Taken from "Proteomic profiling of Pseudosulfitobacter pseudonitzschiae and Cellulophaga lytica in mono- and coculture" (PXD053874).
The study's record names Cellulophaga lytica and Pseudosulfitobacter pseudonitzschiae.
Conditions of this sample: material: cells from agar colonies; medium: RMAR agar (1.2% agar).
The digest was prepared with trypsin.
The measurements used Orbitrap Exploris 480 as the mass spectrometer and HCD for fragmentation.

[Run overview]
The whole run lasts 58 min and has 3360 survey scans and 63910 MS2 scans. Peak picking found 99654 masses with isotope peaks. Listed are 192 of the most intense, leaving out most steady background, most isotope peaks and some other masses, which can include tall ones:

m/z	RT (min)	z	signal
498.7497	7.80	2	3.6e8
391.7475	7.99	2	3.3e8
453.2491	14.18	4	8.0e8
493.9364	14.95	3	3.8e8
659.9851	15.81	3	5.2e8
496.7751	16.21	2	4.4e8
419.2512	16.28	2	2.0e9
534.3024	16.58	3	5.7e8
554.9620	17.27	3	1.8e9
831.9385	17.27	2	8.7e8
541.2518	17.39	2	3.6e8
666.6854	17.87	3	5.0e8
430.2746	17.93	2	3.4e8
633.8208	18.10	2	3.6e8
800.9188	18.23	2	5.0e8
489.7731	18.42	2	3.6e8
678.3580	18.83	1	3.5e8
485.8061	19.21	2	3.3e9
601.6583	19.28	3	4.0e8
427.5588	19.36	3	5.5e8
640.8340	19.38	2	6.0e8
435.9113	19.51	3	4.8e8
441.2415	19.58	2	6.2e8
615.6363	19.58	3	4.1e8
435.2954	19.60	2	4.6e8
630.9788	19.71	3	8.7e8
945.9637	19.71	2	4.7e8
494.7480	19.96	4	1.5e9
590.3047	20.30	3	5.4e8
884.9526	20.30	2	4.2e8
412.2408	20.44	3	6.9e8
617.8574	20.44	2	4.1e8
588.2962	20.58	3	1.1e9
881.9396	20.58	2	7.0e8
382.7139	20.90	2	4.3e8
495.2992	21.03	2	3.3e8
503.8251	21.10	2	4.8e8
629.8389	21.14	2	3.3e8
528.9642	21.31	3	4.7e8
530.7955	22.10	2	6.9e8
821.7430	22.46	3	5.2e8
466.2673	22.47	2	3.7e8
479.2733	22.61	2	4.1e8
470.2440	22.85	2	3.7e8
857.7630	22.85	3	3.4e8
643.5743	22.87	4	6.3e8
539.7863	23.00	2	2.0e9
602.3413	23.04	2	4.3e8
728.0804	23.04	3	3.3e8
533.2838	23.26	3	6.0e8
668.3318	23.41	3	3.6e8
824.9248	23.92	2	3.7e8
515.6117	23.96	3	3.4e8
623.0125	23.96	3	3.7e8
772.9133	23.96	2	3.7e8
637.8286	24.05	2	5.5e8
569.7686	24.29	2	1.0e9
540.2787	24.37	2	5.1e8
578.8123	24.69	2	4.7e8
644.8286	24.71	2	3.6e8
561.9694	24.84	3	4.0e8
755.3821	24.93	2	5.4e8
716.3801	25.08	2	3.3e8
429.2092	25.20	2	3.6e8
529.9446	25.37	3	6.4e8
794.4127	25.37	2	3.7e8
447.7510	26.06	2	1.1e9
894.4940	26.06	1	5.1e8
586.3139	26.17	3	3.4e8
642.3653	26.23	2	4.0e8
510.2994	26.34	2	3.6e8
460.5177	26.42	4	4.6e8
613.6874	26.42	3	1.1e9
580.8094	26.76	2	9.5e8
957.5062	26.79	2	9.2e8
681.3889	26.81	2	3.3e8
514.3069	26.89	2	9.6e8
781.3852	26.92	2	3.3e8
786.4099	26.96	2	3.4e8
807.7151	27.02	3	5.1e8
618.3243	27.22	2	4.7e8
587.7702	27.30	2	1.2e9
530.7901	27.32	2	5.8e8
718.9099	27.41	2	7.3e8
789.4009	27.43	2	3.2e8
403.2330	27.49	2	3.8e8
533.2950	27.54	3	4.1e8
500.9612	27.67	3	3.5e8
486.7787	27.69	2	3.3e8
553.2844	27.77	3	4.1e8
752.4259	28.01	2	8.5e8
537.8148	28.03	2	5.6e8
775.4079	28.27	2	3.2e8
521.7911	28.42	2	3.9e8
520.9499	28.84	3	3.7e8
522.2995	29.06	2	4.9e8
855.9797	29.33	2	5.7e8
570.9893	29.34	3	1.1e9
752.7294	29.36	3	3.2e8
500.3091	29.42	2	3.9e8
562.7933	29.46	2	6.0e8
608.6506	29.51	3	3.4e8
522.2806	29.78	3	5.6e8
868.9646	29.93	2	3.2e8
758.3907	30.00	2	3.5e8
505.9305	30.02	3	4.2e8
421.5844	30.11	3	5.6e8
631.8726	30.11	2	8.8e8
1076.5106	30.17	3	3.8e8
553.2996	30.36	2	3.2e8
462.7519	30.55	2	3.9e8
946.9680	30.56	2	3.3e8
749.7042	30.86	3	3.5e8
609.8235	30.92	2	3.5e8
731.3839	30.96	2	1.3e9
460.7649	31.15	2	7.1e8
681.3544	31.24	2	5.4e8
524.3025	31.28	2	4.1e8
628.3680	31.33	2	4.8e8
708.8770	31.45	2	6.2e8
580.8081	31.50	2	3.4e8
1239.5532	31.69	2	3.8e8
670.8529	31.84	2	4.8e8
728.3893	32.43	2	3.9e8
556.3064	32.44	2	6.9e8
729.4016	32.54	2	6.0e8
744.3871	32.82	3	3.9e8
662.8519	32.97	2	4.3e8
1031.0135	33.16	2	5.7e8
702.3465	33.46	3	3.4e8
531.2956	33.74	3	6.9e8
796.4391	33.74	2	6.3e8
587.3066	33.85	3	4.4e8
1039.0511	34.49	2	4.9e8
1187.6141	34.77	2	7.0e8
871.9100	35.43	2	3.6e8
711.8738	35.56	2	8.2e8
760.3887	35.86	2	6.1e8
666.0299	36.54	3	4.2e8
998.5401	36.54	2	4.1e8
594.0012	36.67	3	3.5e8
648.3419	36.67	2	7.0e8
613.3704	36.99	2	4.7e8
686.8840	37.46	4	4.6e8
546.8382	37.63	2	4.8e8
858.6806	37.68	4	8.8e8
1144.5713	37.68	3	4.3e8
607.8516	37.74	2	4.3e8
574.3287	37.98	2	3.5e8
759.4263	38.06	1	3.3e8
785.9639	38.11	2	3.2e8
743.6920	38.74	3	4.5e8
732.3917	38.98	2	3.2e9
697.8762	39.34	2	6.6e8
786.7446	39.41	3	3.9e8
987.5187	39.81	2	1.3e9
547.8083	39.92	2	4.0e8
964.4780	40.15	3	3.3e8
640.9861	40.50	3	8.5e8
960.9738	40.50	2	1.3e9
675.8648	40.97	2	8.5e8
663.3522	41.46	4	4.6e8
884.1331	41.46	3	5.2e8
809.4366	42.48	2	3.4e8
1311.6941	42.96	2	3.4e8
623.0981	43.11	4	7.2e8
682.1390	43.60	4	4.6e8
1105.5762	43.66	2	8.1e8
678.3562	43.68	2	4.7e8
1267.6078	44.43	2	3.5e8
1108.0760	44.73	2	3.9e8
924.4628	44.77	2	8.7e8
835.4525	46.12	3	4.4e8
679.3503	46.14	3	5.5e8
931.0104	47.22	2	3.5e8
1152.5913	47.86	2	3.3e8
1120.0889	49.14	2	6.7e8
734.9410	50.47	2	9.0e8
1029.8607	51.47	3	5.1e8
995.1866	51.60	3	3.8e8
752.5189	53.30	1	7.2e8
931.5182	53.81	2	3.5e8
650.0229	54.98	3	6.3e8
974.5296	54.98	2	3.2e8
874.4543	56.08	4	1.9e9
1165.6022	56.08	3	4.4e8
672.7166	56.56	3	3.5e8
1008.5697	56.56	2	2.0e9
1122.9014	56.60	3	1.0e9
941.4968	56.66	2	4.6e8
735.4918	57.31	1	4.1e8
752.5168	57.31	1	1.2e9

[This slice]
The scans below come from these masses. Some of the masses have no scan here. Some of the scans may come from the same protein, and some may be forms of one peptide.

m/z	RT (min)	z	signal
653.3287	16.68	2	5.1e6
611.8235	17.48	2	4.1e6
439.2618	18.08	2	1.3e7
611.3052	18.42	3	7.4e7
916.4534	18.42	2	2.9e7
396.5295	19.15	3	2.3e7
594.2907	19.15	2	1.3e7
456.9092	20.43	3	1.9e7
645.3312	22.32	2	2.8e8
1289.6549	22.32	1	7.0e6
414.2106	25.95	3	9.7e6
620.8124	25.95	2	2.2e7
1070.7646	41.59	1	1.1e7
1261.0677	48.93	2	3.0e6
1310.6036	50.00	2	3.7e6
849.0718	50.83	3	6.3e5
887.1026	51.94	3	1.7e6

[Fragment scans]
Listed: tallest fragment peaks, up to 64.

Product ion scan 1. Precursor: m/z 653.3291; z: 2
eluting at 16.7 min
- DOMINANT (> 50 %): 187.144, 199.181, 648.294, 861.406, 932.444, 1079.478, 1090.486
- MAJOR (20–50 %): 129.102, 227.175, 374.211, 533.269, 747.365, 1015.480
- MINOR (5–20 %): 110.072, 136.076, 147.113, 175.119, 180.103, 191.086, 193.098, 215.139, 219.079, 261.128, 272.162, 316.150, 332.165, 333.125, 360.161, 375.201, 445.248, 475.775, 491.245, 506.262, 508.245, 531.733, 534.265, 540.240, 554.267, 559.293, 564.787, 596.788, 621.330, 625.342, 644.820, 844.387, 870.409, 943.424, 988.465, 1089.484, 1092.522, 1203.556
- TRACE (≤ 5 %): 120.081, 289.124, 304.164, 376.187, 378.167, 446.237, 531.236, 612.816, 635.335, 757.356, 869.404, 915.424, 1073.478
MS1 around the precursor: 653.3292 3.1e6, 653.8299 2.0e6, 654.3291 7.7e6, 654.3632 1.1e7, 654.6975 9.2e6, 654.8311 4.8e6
Fragment ions: y(1)+ 175.12; internal M(+15.99)A-CO 191.09; a(2)+ 199.18; internal M(+15.99)A 219.08; b(2)+ 227.18; internal IM(+15.99) 261.13; y(2)+ 304.16; internal IM(+15.99)A 332.17; internal M(+15.99)AN 333.13; b(3)+ 374.21; y(3)+ 375.20; b(4)+ 445.25; y(4)+ 446.24; y(10)-CH4SO++ 508.25; y(10)-H2O++ 531.24; y(10)-NH3++ 531.73; y(5)+ 533.27; y(10)++ 540.24; b(5)+ 559.29; y(11)-CH4SO++ 564.79; y(11)++ 596.79; p-CH4SO++ 621.33; p-NH3++ 644.82; y(6)+ 648.29; y(7)+ 747.37; y(8)-NH3+ 844.39; y(8)+ 861.41; y(9)-NH3+ 915.42; y(9)+ 932.44; y(10)-CH4SO+ 1015.48; y(10)+ 1079.48
Suggested sequence: IIM(+15.99)ANVDSAAER
Confidence: 0.99
Source protein: DUF1573 domain-containing protein (Celly_0128, F0RG03)

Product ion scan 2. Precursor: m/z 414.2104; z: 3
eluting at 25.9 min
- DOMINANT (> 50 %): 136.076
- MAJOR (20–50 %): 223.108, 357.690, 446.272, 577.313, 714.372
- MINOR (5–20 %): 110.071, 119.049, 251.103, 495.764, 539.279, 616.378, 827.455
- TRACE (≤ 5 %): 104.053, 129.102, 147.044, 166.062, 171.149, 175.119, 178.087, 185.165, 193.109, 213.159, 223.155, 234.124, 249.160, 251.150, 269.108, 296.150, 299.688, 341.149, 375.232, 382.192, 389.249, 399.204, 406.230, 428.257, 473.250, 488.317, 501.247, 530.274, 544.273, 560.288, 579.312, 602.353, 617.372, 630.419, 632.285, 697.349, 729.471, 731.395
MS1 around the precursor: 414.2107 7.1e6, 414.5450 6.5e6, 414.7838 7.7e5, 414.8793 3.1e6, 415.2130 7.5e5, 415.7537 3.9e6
Fragment ions: M immonium 104.05; H immonium 110.07; Y immonium 136.08; y(1)+ 175.12; a(2)+ 223.11; internal LH-CO 223.16; b(2)+ 251.10; internal LH 251.15; internal HM 269.11; y(6)++ 357.69; internal LHM 382.19; y(3)+ 389.25; y(4)-H2O+ 428.26; y(4)+ 446.27; y(8)++ 495.76; internal SYLH 501.25; y(9)-H2O++ 530.27; y(9)++ 539.28; y(5)-NH3+ 560.29; y(5)+ 577.31; y(6)-NH3+ 697.35; y(6)+ 714.37; y(7)+ 827.46
Suggested sequence: YSYLHMGTLR
Confidence: 0.99
Source protein: S1/P1 nuclease (Celly_0503, F0RA09)

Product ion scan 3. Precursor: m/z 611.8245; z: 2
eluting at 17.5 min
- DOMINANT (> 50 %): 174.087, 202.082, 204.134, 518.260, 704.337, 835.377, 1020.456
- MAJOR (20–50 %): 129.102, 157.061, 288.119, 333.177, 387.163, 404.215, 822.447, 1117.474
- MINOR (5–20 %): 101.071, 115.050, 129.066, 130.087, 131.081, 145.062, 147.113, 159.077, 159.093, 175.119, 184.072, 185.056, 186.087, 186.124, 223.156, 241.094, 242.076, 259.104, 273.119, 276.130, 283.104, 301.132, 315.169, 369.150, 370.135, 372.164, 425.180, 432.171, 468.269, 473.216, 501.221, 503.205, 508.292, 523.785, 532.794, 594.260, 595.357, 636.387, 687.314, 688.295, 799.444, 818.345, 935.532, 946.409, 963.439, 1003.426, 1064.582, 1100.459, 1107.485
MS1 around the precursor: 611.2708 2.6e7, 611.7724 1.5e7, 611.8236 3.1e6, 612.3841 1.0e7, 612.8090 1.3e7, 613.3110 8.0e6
Fragment ions: a(2)+ 131.08; b(2)+ 159.08; y(1)+ 175.12; b(3)+ 288.12; y(8)++ 468.27; y(4)+ 508.29; y(9)-H2O++ 523.79; y(9)++ 532.79; y(5)+ 636.39; y(7)+ 822.45; y(8)+ 935.53; y(9)+ 1064.58
Suggested sequence: SAEIGEKLGYR
Confidence: 0.90
Source protein: S1/P1 nuclease (Celly_0503, F0RA09)
Likely co-fragmented peptide: NSGQMWNAEGK (2+), giving y(1)+ 147.11; b(2)+ 202.08; y(2)+ 204.13; b(3)+ 259.10; y(3)+ 333.18; b(4)+ 387.16; y(4)+ 404.22; y(5)+ 518.26; y(6)+ 704.34; y(7)+ 835.38; y(8)+ 963.44; y(9)+ 1020.46; y(10)+ 1107.49

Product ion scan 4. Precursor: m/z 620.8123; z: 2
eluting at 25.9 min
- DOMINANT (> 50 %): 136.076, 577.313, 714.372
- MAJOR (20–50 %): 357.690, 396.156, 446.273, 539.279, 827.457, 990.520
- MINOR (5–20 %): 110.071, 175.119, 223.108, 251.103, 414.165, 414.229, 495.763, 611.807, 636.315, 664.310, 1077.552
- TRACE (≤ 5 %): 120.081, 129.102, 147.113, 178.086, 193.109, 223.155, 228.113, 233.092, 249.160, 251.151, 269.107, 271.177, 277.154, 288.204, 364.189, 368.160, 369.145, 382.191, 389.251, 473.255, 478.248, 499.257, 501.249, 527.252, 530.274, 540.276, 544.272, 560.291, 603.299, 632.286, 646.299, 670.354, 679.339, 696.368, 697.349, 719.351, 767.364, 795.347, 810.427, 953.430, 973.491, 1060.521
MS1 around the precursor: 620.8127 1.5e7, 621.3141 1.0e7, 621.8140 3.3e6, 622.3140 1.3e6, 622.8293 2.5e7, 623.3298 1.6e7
The same neutral mass as scan 2, in a different charge state and at about the same time. Shared peaks include that scan's y(3)+, y(4)+, y(5)+, y(6)+, y(6)++, y(7)+, y(8)++ and y(9)++.
Fragment ions: H immonium 110.07; Y immonium 136.08; y(1)+ 175.12; a(2)+ 223.11; internal LH-CO 223.16; b(2)-H2O+ 233.09; internal YL-CO 249.16; b(2)+ 251.10; internal LH 251.15; internal HM 269.11; y(2)-NH3+ 271.18; internal YL 277.15; y(2)+ 288.20; y(6)++ 357.69; internal SYL 364.19; internal LHM 382.19; y(3)+ 389.25; b(3)-H2O+ 396.16; b(3)+ 414.17; y(7)++ 414.23; y(4)+ 446.27; y(8)++ 495.76; a(4)+ 499.26; internal SYLH 501.25; b(4)+ 527.25; y(9)-H2O++ 530.27; y(9)++ 539.28; y(5)-NH3+ 560.29; y(5)+ 577.31; p-H2O++ 611.81; a(5)+ 636.32; b(5)-H2O+ 646.30; b(5)+ 664.31; y(6)-H2O+ 696.37; y(6)-NH3+ 697.35; y(6)+ 714.37; b(6)+ 795.35; y(7)-NH3+ 810.43; y(7)+ 827.46; y(8)-NH3+ 973.49; y(8)+ 990.52; y(9)-NH3+ 1060.52; y(9)+ 1077.55
Suggested sequence: YSYLHMGTLR
Confidence: 0.99
Source protein: S1/P1 nuclease (Celly_0503, F0RA09)

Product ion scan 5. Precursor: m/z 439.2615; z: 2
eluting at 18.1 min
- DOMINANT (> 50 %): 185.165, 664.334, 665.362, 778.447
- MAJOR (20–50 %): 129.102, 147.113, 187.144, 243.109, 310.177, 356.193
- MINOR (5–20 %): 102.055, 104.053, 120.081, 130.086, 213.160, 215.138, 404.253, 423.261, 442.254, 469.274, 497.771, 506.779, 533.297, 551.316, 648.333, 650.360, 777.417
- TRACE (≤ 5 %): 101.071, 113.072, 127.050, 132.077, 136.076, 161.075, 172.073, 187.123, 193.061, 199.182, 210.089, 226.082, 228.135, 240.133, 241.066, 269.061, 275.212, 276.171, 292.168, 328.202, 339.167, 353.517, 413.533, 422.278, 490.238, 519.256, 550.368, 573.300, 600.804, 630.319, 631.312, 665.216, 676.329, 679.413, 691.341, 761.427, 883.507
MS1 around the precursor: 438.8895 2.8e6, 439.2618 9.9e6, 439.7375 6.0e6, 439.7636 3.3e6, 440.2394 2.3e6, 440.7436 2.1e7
Fragment ions: Q immonium 101.07; y(1)-H2O+ 129.10; y(1)-NH3+ 130.09; Y immonium 136.08; y(1)+ 147.11; a(2)+ 185.17; b(2)+ 213.16; internal LN 228.14; internal NQ 243.11; y(2)-H2O+ 292.17; y(2)+ 310.18; internal LNQ 356.19; y(3)+ 423.26; internal LNQI 469.27; internal NQIY 519.26; y(4)+ 551.32; y(5)-NH3+ 648.33; y(5)+ 665.36; y(6)-NH3+ 761.43; y(6)+ 778.45
Suggested sequence: VLNQIYK
Confidence: 0.99
Source protein: S1/P1 nuclease (Celly_0503, F0RA09)
Likely co-fragmented peptide: NGMEGFEKFKK (3+), giving b(2)+ 172.07; y(3)+ 422.28; y(4)+ 550.37; y(5)+ 679.41; y(7)+ 883.51

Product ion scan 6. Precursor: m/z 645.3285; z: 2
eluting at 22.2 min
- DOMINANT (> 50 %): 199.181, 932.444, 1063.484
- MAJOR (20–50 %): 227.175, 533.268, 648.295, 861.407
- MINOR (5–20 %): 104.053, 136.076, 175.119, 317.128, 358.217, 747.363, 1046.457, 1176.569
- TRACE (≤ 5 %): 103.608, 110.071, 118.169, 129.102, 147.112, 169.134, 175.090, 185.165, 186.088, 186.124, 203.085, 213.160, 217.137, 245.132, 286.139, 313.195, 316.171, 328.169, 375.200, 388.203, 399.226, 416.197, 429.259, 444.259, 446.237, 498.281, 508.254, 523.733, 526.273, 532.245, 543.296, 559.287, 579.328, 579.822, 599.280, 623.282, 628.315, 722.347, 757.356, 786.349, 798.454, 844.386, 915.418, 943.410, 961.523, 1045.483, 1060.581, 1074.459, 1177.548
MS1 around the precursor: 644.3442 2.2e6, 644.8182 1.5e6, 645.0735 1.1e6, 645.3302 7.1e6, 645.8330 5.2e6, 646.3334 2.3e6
Compared with scan 1, this peptide measures about 16.00 Da lighter. Shared peaks include scan 1's y(1)+, y(3)+, y(4)+, y(5)+, y(6)+, y(7)+, y(8)+ and y(9)+. Shifted by that mass, divided by the ion's charge: that scan's b(3)+ to 358.22, b(5)+ to 543.30, y(10)+ to 1063.48, y(10)++ to 532.25.
Fragment ions: M immonium 104.05; internal MA-CO 175.09; y(1)+ 175.12; internal AN 186.09; a(2)+ 199.18; internal MA 203.09; internal IM-CO 217.14; b(2)+ 227.18; internal IM 245.13; internal IMA 316.17; internal MAN 317.13; b(3)+ 358.22; y(3)+ 375.20; internal MANV 416.20; y(4)+ 446.24; y(10)-NH3++ 523.73; b(5)-NH3+ 526.27; y(10)++ 532.25; y(5)+ 533.27; b(5)+ 543.30; y(6)+ 648.30; y(7)+ 747.36; y(8)-NH3+ 844.39; y(8)+ 861.41; y(9)-NH3+ 915.42; y(9)+ 932.44; y(10)-H2O+ 1045.48; y(10)-NH3+ 1046.46; y(10)+ 1063.48; y(11)+ 1176.57
Suggested sequence: IIMANVDSAAER
Confidence: 0.99
Source protein: DUF1573 domain-containing protein (Celly_0128, F0RG03)

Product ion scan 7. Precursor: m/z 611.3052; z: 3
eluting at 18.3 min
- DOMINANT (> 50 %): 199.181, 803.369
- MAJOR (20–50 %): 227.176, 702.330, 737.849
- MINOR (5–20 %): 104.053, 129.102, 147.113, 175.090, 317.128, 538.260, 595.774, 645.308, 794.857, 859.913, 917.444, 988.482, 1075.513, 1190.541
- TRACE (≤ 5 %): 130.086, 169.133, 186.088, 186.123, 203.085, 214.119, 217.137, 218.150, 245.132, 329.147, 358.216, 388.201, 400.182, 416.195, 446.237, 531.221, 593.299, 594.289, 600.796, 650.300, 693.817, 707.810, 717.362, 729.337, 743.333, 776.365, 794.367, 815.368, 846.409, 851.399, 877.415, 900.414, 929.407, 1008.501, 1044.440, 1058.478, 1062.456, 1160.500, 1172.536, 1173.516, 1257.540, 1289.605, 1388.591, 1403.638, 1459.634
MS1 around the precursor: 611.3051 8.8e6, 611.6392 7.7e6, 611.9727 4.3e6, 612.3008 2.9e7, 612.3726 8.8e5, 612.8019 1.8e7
Compared with scan 6, the neutral mass is about 542.25 Da heavier. Recurring here: scan 6's b(2)+ and b(3)+. Shifted by that mass: scan 6's y(1)+ to 717.36 (y(6)+ here), y(3)+ to 917.44 (y(8)+ here), y(4)+ to 988.48 (y(9)+ here), y(5)+ to 1075.51 (y(10)+ here), y(6)+ to 1190.54 (y(11)+ here).
Fragment ions: M immonium 104.05; y(1)-H2O+ 129.10; y(1)-NH3+ 130.09; y(1)+ 147.11; internal MA-CO 175.09; internal AN 186.09; internal NV-CO 186.12; a(2)+ 199.18; internal MA 203.09; internal NV 214.12; internal IM-CO 217.14; y(2)+ 218.15; b(2)+ 227.18; internal IM 245.13; internal MAN 317.13; internal NVD 329.15; b(3)+ 358.22; internal ANVD 400.18; internal MANV 416.20; y(4)+ 446.24; y(10)++ 538.26; y(11)++ 595.77; y(12)++ 645.31; y(13)-NH3++ 693.82; y(13)++ 702.33; y(6)+ 717.36; y(14)-NH3++ 729.34; y(14)++ 737.85; y(15)-H2O++ 794.37; y(15)-NH3++ 794.86; y(15)++ 803.37; y(7)+ 846.41; y(16)-NH3++ 851.40; y(16)++ 859.91; y(8)-NH3+ 900.41; y(8)+ 917.44; y(9)+ 988.48; y(10)-NH3+ 1058.48; y(10)+ 1075.51; y(11)-H2O+ 1172.54; y(11)-NH3+ 1173.52; y(11)+ 1190.54; y(12)+ 1289.61
Suggested sequence: IIMANVDSAAERDNNAK
Confidence: 0.99
Source protein: DUF1573 domain-containing protein (Celly_0128, F0RG03)

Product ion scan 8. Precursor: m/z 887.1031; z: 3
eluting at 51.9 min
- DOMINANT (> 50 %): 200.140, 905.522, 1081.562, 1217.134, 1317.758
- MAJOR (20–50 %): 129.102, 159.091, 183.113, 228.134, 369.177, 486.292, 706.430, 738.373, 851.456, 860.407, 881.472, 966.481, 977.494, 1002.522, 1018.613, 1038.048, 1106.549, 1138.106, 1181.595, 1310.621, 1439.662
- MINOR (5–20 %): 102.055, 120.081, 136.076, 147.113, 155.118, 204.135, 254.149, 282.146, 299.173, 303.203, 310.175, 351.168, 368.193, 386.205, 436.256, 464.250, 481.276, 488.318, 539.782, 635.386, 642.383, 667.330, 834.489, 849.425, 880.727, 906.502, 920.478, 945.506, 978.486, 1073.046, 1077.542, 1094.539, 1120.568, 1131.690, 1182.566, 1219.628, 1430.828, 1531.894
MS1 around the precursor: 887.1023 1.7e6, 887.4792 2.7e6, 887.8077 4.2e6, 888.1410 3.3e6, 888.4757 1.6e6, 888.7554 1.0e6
Fragment ions: E immonium 102.06; y(1)-H2O+ 129.10; Y immonium 136.08; y(1)+ 147.11; W immonium 159.09; y(2)+ 310.18; b(6)+ 642.38; y(5)+ 667.33; y(6)+ 738.37; y(7)+ 851.46; b(8)+ 920.48; y(8)+ 966.48; y(9)+ 1094.54; b(9)+ 1106.55; b(10)+ 1219.63; y(11)+ 1310.62; y(12)+ 1439.66
Suggested sequence: IKEGTIYDWIEESQDLAEEVYK picked at isotope +1
Confidence: 0.99
Source protein: S1/P1 nuclease (Celly_0503, F0RA09)

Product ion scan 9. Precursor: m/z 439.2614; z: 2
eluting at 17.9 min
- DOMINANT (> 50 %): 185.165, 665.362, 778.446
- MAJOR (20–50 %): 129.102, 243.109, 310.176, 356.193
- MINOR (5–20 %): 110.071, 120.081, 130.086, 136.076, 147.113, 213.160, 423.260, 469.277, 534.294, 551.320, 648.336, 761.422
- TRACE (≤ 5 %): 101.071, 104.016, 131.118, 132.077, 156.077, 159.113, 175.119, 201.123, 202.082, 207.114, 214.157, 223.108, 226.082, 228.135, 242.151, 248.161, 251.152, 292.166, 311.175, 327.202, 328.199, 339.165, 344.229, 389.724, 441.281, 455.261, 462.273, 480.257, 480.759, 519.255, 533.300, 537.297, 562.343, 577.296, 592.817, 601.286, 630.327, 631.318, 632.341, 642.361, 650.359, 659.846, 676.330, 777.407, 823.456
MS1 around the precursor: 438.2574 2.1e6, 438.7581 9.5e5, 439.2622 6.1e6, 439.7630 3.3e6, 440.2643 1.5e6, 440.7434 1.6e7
Same precursor as scan 5 and at about the same time. The peaks in common include that scan's b(2)+, y(1)+, y(2)+, y(3)+, y(4)+, y(5)+ and y(6)+.
Fragment ions: Q immonium 101.07; y(1)-H2O+ 129.10; y(1)-NH3+ 130.09; Y immonium 136.08; y(1)+ 147.11; a(2)+ 185.17; b(2)+ 213.16; internal QI-CO 214.16; internal LN 228.14; internal QI 242.15; internal NQ 243.11; y(2)-H2O+ 292.17; y(2)+ 310.18; b(3)+ 327.20; internal LNQ 356.19; y(6)++ 389.72; y(3)+ 423.26; b(4)+ 455.26; internal LNQI 469.28; internal NQIY 519.26; y(4)-NH3+ 534.29; y(4)+ 551.32; y(5)-NH3+ 648.34; y(5)+ 665.36; y(6)-NH3+ 761.42; y(6)+ 778.45
Suggested sequence: VLNQIYK
Confidence: 0.99
Source protein: S1/P1 nuclease (Celly_0503, F0RA09)

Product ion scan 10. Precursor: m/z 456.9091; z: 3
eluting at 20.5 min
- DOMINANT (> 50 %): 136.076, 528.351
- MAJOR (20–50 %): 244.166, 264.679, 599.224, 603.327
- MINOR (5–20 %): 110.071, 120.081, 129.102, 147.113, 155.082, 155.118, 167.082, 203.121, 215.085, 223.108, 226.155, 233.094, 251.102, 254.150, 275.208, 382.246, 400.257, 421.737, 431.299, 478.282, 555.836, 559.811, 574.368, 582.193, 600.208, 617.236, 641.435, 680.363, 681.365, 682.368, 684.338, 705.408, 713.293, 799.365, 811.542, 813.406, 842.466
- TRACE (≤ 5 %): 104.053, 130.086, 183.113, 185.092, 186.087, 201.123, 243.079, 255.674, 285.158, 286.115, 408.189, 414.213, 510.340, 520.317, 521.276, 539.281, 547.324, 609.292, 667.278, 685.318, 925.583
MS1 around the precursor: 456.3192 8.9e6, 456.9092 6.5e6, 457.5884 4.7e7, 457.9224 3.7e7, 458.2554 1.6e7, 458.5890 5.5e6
Relative to scan 4, this peptide measures about 128.10 Da heavier. The peaks in common include that scan's b(2)+. Moved by the same mass, divided by the ion's charge: that scan's y(4)+ to 574.37 (y(5)+ here), y(5)+ to 705.41 (y(6)+ here), y(6)+ to 842.47 (y(7)+ here), y(6)++ to 421.74 (y(7)++ here), y(7)++ to 478.28 (y(8)++ here).
Fragment ions: M immonium 104.05; H immonium 110.07; y(1)-H2O+ 129.10; y(1)-NH3+ 130.09; Y immonium 136.08; y(1)+ 147.11; a(2)+ 223.11; b(2)-H2O+ 233.09; b(2)+ 251.10; internal YLH 414.21; y(7)++ 421.74; y(8)++ 478.28; y(9)++ 559.81; y(5)+ 574.37; y(10)++ 603.33; y(6)+ 705.41; y(7)+ 842.47
Suggested sequence: YSYLHMGTLRK
Confidence: 0.99
Source protein: S1/P1 nuclease (Celly_0503, F0RA09)
Likely co-fragmented peptide: EMANNGLIPGVKK (3+), giving y(2)+ 275.21; y(4)+ 431.30; y(5)+ 528.35; b(6)+ 617.24; y(6)+ 641.44; y(8)+ 811.54; y(9)+ 925.58

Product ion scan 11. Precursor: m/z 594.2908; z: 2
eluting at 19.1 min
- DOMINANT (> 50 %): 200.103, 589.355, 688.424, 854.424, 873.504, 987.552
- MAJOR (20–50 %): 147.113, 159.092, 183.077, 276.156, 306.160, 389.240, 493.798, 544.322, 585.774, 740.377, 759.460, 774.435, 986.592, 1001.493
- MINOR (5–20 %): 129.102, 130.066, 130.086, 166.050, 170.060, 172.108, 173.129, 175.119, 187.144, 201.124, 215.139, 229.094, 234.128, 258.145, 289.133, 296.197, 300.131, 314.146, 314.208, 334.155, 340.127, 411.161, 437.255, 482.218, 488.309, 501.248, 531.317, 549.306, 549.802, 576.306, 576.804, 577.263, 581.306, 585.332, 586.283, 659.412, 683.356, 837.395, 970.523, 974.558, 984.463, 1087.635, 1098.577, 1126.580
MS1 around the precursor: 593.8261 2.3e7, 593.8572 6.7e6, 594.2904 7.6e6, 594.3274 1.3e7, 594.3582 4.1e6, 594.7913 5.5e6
Fragment ions: W immonium 159.09; y(1)+ 175.12; internal NGG 229.09; a(2)+ 306.16; b(2)+ 334.16; y(9)++ 501.25; p-NH3++ 585.77; y(6)+ 683.36; y(7)+ 740.38; y(8)-NH3+ 837.40; y(8)+ 854.42; y(9)-NH3+ 984.46; y(9)+ 1001.49
Suggested sequence: WFNGGSNLHR
Confidence: 0.99
Source protein: S1/P1 nuclease (Celly_0503, F0RA09)
Likely co-fragmented peptide: AQNNAVTVLEK (2+), giving y(1)+ 147.11; b(2)+ 200.10; y(2)+ 276.16; b(3)+ 314.15; y(3)+ 389.24; y(4)+ 488.31; y(5)+ 589.36; y(6)+ 688.42; y(7)+ 759.46; y(8)+ 873.50; y(9)+ 987.55

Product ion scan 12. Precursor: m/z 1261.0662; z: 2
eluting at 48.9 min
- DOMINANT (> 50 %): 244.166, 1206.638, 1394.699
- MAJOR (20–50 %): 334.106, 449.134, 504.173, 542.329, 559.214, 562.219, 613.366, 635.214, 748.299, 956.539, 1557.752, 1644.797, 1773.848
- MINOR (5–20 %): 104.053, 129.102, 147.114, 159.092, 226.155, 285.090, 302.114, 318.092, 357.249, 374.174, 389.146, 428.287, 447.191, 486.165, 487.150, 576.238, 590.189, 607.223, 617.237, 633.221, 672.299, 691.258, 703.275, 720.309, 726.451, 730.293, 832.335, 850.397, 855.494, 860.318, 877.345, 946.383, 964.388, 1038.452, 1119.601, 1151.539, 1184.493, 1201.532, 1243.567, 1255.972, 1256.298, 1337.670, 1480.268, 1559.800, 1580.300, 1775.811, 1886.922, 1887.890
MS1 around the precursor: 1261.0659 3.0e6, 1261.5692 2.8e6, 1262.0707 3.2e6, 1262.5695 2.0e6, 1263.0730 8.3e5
Fragment ions: M immonium 104.05; y(1)-H2O+ 129.10; y(1)+ 147.11; W immonium 159.09; y(2)-H2O+ 226.16; y(2)+ 244.17; b(2)+ 302.11; internal DSD 318.09; internal SDM 334.11; y(3)+ 357.25; internal MIE 374.17; b(3)+ 389.15; y(4)+ 428.29; internal SDMI 447.19; internal DSDM 449.13; b(4)-H2O+ 486.17; b(4)+ 504.17; y(5)+ 542.33; a(5)+ 607.22; y(6)+ 613.37; b(5)+ 635.21; y(7)+ 726.45; b(6)-H2O+ 730.29; b(6)+ 748.30; y(8)+ 855.49; b(7)+ 877.35; y(9)+ 956.54; y(10)+ 1119.60; y(11)+ 1206.64; y(12)+ 1337.67; y(13)+ 1394.70; y(14)+ 1557.75; y(15)+ 1644.80; y(16)+ 1773.85; y(17)+ 1886.92
Suggested sequence: WDSDMIESYGMSYTELANALPK
Confidence: 0.99
Source protein: S1/P1 nuclease (Celly_0503, F0RA09)

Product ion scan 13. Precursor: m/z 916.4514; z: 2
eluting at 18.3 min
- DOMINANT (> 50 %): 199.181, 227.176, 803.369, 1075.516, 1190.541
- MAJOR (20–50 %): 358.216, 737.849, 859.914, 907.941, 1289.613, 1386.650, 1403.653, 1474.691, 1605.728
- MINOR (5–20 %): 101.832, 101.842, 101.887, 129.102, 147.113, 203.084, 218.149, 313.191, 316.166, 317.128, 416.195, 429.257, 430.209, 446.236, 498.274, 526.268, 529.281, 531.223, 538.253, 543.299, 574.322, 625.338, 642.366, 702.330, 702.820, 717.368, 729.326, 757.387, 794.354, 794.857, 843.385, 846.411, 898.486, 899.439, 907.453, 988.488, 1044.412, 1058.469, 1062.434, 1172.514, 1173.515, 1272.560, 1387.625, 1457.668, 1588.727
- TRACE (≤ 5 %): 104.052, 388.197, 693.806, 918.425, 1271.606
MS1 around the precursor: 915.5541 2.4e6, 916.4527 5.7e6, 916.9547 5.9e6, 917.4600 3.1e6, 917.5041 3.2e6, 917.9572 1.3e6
Same neutral mass as scan 7, at another charge and at about the same time. Recurring here: that scan's y(10)+, y(10)++, y(11)+, y(12)+, y(13)++, y(14)++, y(15)++ and y(16)++.
Fragment ions: M immonium 104.05; y(1)-H2O+ 129.10; y(1)+ 147.11; a(2)+ 199.18; internal MA 203.08; y(2)+ 218.15; b(2)+ 227.18; internal MAN 317.13; b(3)+ 358.22; internal MANV 416.20; b(4)+ 429.26; internal IMAN 430.21; y(4)+ 446.24; b(5)-NH3+ 526.27; y(10)++ 538.25; b(5)+ 543.30; b(6)-NH3+ 625.34; b(6)+ 642.37; y(13)++ 702.33; y(6)+ 717.37; y(14)++ 737.85; b(7)+ 757.39; y(15)-H2O++ 794.35; y(15)-NH3++ 794.86; y(15)++ 803.37; y(7)+ 846.41; y(16)++ 859.91; y(8)-H2O+ 899.44; p-H2O++ 907.45; p-NH3++ 907.94; y(9)+ 988.49; y(10)+ 1075.52; y(11)-NH3+ 1173.52; y(11)+ 1190.54; y(12)-H2O+ 1271.61; y(12)+ 1289.61; y(13)+ 1403.65; y(14)-NH3+ 1457.67; y(14)+ 1474.69; y(15)+ 1605.73
Suggested sequence: IIMANVDSAAERDNNAK
Confidence: 0.99
Source protein: DUF1573 domain-containing protein (Celly_0128, F0RG03)

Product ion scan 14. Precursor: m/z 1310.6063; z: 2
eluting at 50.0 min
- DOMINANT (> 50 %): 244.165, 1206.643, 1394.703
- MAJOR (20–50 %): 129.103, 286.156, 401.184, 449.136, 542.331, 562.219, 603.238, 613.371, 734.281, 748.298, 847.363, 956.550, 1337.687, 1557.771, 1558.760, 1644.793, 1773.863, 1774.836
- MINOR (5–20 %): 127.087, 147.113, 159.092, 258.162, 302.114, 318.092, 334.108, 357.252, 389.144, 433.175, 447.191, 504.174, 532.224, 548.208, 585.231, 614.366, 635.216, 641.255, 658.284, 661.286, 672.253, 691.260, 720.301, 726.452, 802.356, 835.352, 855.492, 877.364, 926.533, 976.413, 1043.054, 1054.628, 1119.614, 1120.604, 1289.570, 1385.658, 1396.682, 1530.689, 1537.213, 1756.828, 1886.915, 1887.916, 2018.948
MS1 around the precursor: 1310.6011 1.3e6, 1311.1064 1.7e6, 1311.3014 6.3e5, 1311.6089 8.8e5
Relative to scan 12, this peptide measures about 99.08 Da heavier. The peaks in common include scan 12's y(10)+, y(11)+, y(12)+, y(13)+, y(14)+, y(15)+, y(16)+ and y(17)+. Shifted by that mass: that scan's b(2)+ to 401.18 (b(3)+ here), b(5)+ to 734.28 (b(6)+ here), b(6)+ to 847.36 (b(7)+ here), b(7)+ to 976.41 (b(8)+ here).
Fragment ions: y(1)-H2O+ 129.10; y(1)+ 147.11; W immonium 159.09; y(2)+ 244.17; a(2)+ 258.16; b(2)+ 286.16; internal WD 302.11; internal DSD 318.09; internal SDM 334.11; y(3)+ 357.25; internal WDS 389.14; b(3)+ 401.18; internal SDMI 447.19; internal DSDM 449.14; internal WDSD 504.17; y(5)+ 542.33; b(5)-H2O+ 585.23; b(5)+ 603.24; y(6)+ 613.37; y(7)+ 726.45; b(6)+ 734.28; b(7)+ 847.36; y(8)+ 855.49; y(9)+ 956.55; b(8)+ 976.41; y(10)+ 1119.61; y(11)+ 1206.64; y(12)+ 1337.69; y(13)+ 1394.70; y(14)+ 1557.77; y(15)+ 1644.79; y(16)-NH3+ 1756.83; y(16)+ 1773.86; y(17)+ 1886.92; y(17)+ 13C 1887.92
Suggested sequence: VWDSDMIESYGMSYTELANALPK
Confidence: 0.99
Source protein: S1/P1 nuclease (Celly_0503, F0RA09)

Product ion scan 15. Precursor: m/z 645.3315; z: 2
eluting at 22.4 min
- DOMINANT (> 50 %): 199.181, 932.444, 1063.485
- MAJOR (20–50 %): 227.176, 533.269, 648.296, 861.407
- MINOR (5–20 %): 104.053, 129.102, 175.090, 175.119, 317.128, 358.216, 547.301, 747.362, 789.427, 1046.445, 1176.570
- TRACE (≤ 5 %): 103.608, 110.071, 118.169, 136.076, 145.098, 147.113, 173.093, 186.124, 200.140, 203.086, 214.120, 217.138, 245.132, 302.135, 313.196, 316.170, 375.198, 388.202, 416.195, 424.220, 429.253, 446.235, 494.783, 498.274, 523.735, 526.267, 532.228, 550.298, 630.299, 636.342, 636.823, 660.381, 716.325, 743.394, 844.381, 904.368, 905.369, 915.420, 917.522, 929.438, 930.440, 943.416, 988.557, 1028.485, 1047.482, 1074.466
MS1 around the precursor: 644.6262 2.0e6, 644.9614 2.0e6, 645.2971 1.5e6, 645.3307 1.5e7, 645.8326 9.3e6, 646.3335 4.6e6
Same precursor as scan 6 and at about the same time. The peaks in common include scan 6's y(4)+, y(5)+, y(6)+, y(7)+, y(8)+, y(9)+, y(10)+ and y(11)+.
Fragment ions: M immonium 104.05; internal MA-CO 175.09; y(1)+ 175.12; internal NV-CO 186.12; a(2)+ 199.18; internal MA 203.09; internal NV 214.12; internal IM-CO 217.14; b(2)+ 227.18; internal IM 245.13; internal VDS 302.14; internal IMA 316.17; internal MAN 317.13; b(3)+ 358.22; y(3)+ 375.20; internal MANV 416.20; b(4)+ 429.25; y(4)+ 446.24; y(10)-NH3++ 523.74; b(5)-NH3+ 526.27; y(5)+ 533.27; p-NH3++ 636.82; y(6)+ 648.30; y(7)+ 747.36; y(8)-NH3+ 844.38; y(8)+ 861.41; y(9)-NH3+ 915.42; y(9)+ 932.44; y(10)+ 1063.49; y(11)+ 1176.57
Suggested sequence: IIMANVDSAAER
Confidence: 0.99
Source protein: DUF1573 domain-containing protein (Celly_0128, F0RG03)

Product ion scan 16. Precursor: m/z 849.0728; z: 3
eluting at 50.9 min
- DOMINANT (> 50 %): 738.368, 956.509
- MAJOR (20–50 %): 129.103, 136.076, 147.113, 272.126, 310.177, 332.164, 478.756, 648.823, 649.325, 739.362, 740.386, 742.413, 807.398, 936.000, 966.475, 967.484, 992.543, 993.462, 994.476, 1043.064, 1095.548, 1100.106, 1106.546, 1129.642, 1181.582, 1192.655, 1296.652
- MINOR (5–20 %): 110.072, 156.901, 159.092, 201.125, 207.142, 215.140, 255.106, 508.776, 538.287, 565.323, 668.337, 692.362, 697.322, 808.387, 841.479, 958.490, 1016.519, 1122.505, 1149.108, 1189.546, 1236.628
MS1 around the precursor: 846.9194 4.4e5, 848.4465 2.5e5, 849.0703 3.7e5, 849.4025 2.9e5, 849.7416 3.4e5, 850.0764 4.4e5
Fragment ions: y(1)-H2O+ 129.10; Y immonium 136.08; y(1)+ 147.11; W immonium 159.09; y(2)+ 310.18; y(4)+ 538.29; y(5)-H2O+ 649.33; b(6)+ 692.36; y(6)+ 738.37; b(7)+ 807.40; y(8)+ 966.48; y(8)+ 13C 967.48; b(8)+ 993.46; b(9)+ 1106.55; y(10)+ 1181.58
Suggested sequence: KEGTIYDWIEESQDLAEEVYK
Confidence: 0.99
Source protein: S1/P1 nuclease (Celly_0503, F0RA09)

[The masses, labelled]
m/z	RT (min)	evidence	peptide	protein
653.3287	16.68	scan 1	IIM(+15.99)ANVDSAAER	DUF1573 domain-containing protein (F0RG03)
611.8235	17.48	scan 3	SAEIGEKLGYR	S1/P1 nuclease (F0RA09)
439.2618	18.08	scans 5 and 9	VLNQIYK	S1/P1 nuclease (F0RA09)
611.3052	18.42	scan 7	IIMANVDSAAERDNNAK	DUF1573 domain-containing protein (F0RG03)
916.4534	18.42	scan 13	IIMANVDSAAERDNNAK	DUF1573 domain-containing protein (F0RG03)
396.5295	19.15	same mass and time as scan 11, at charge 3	WFNGGSNLHR	S1/P1 nuclease (F0RA09)
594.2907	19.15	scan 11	WFNGGSNLHR	S1/P1 nuclease (F0RA09)
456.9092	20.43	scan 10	YSYLHMGTLRK	S1/P1 nuclease (F0RA09)
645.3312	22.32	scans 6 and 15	IIMANVDSAAER	DUF1573 domain-containing protein (F0RG03)
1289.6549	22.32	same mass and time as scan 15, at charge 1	IIMANVDSAAER	DUF1573 domain-containing protein (F0RG03)
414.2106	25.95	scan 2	YSYLHMGTLR	S1/P1 nuclease (F0RA09)
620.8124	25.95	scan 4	YSYLHMGTLR	S1/P1 nuclease (F0RA09)
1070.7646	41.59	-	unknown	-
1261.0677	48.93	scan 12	WDSDMIESYGMSYTELANALPK	S1/P1 nuclease (F0RA09)
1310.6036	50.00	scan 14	VWDSDMIESYGMSYTELANALPK	S1/P1 nuclease (F0RA09)
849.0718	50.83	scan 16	KEGTIYDWIEESQDLAEEVYK	S1/P1 nuclease (F0RA09)
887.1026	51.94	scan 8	IKEGTIYDWIEESQDLAEEVYK picked at isotope +1	S1/P1 nuclease (F0RA09)

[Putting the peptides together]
- Scans 1, 6, 7, 13 and 15: 2 peptides of DUF1573 domain-containing protein (Celly_0128, F0RG03). These scans cover residues 28-44 of its 159 residues.
- Scans 2, 3, 4, 5, 8, 9, 10, 11, 12, 14 and 16: 9 peptides of S1/P1 nuclease (Celly_0503, F0RA09). These scans cover residues 155-187, 196-239 and 251-257 of its 257 residues.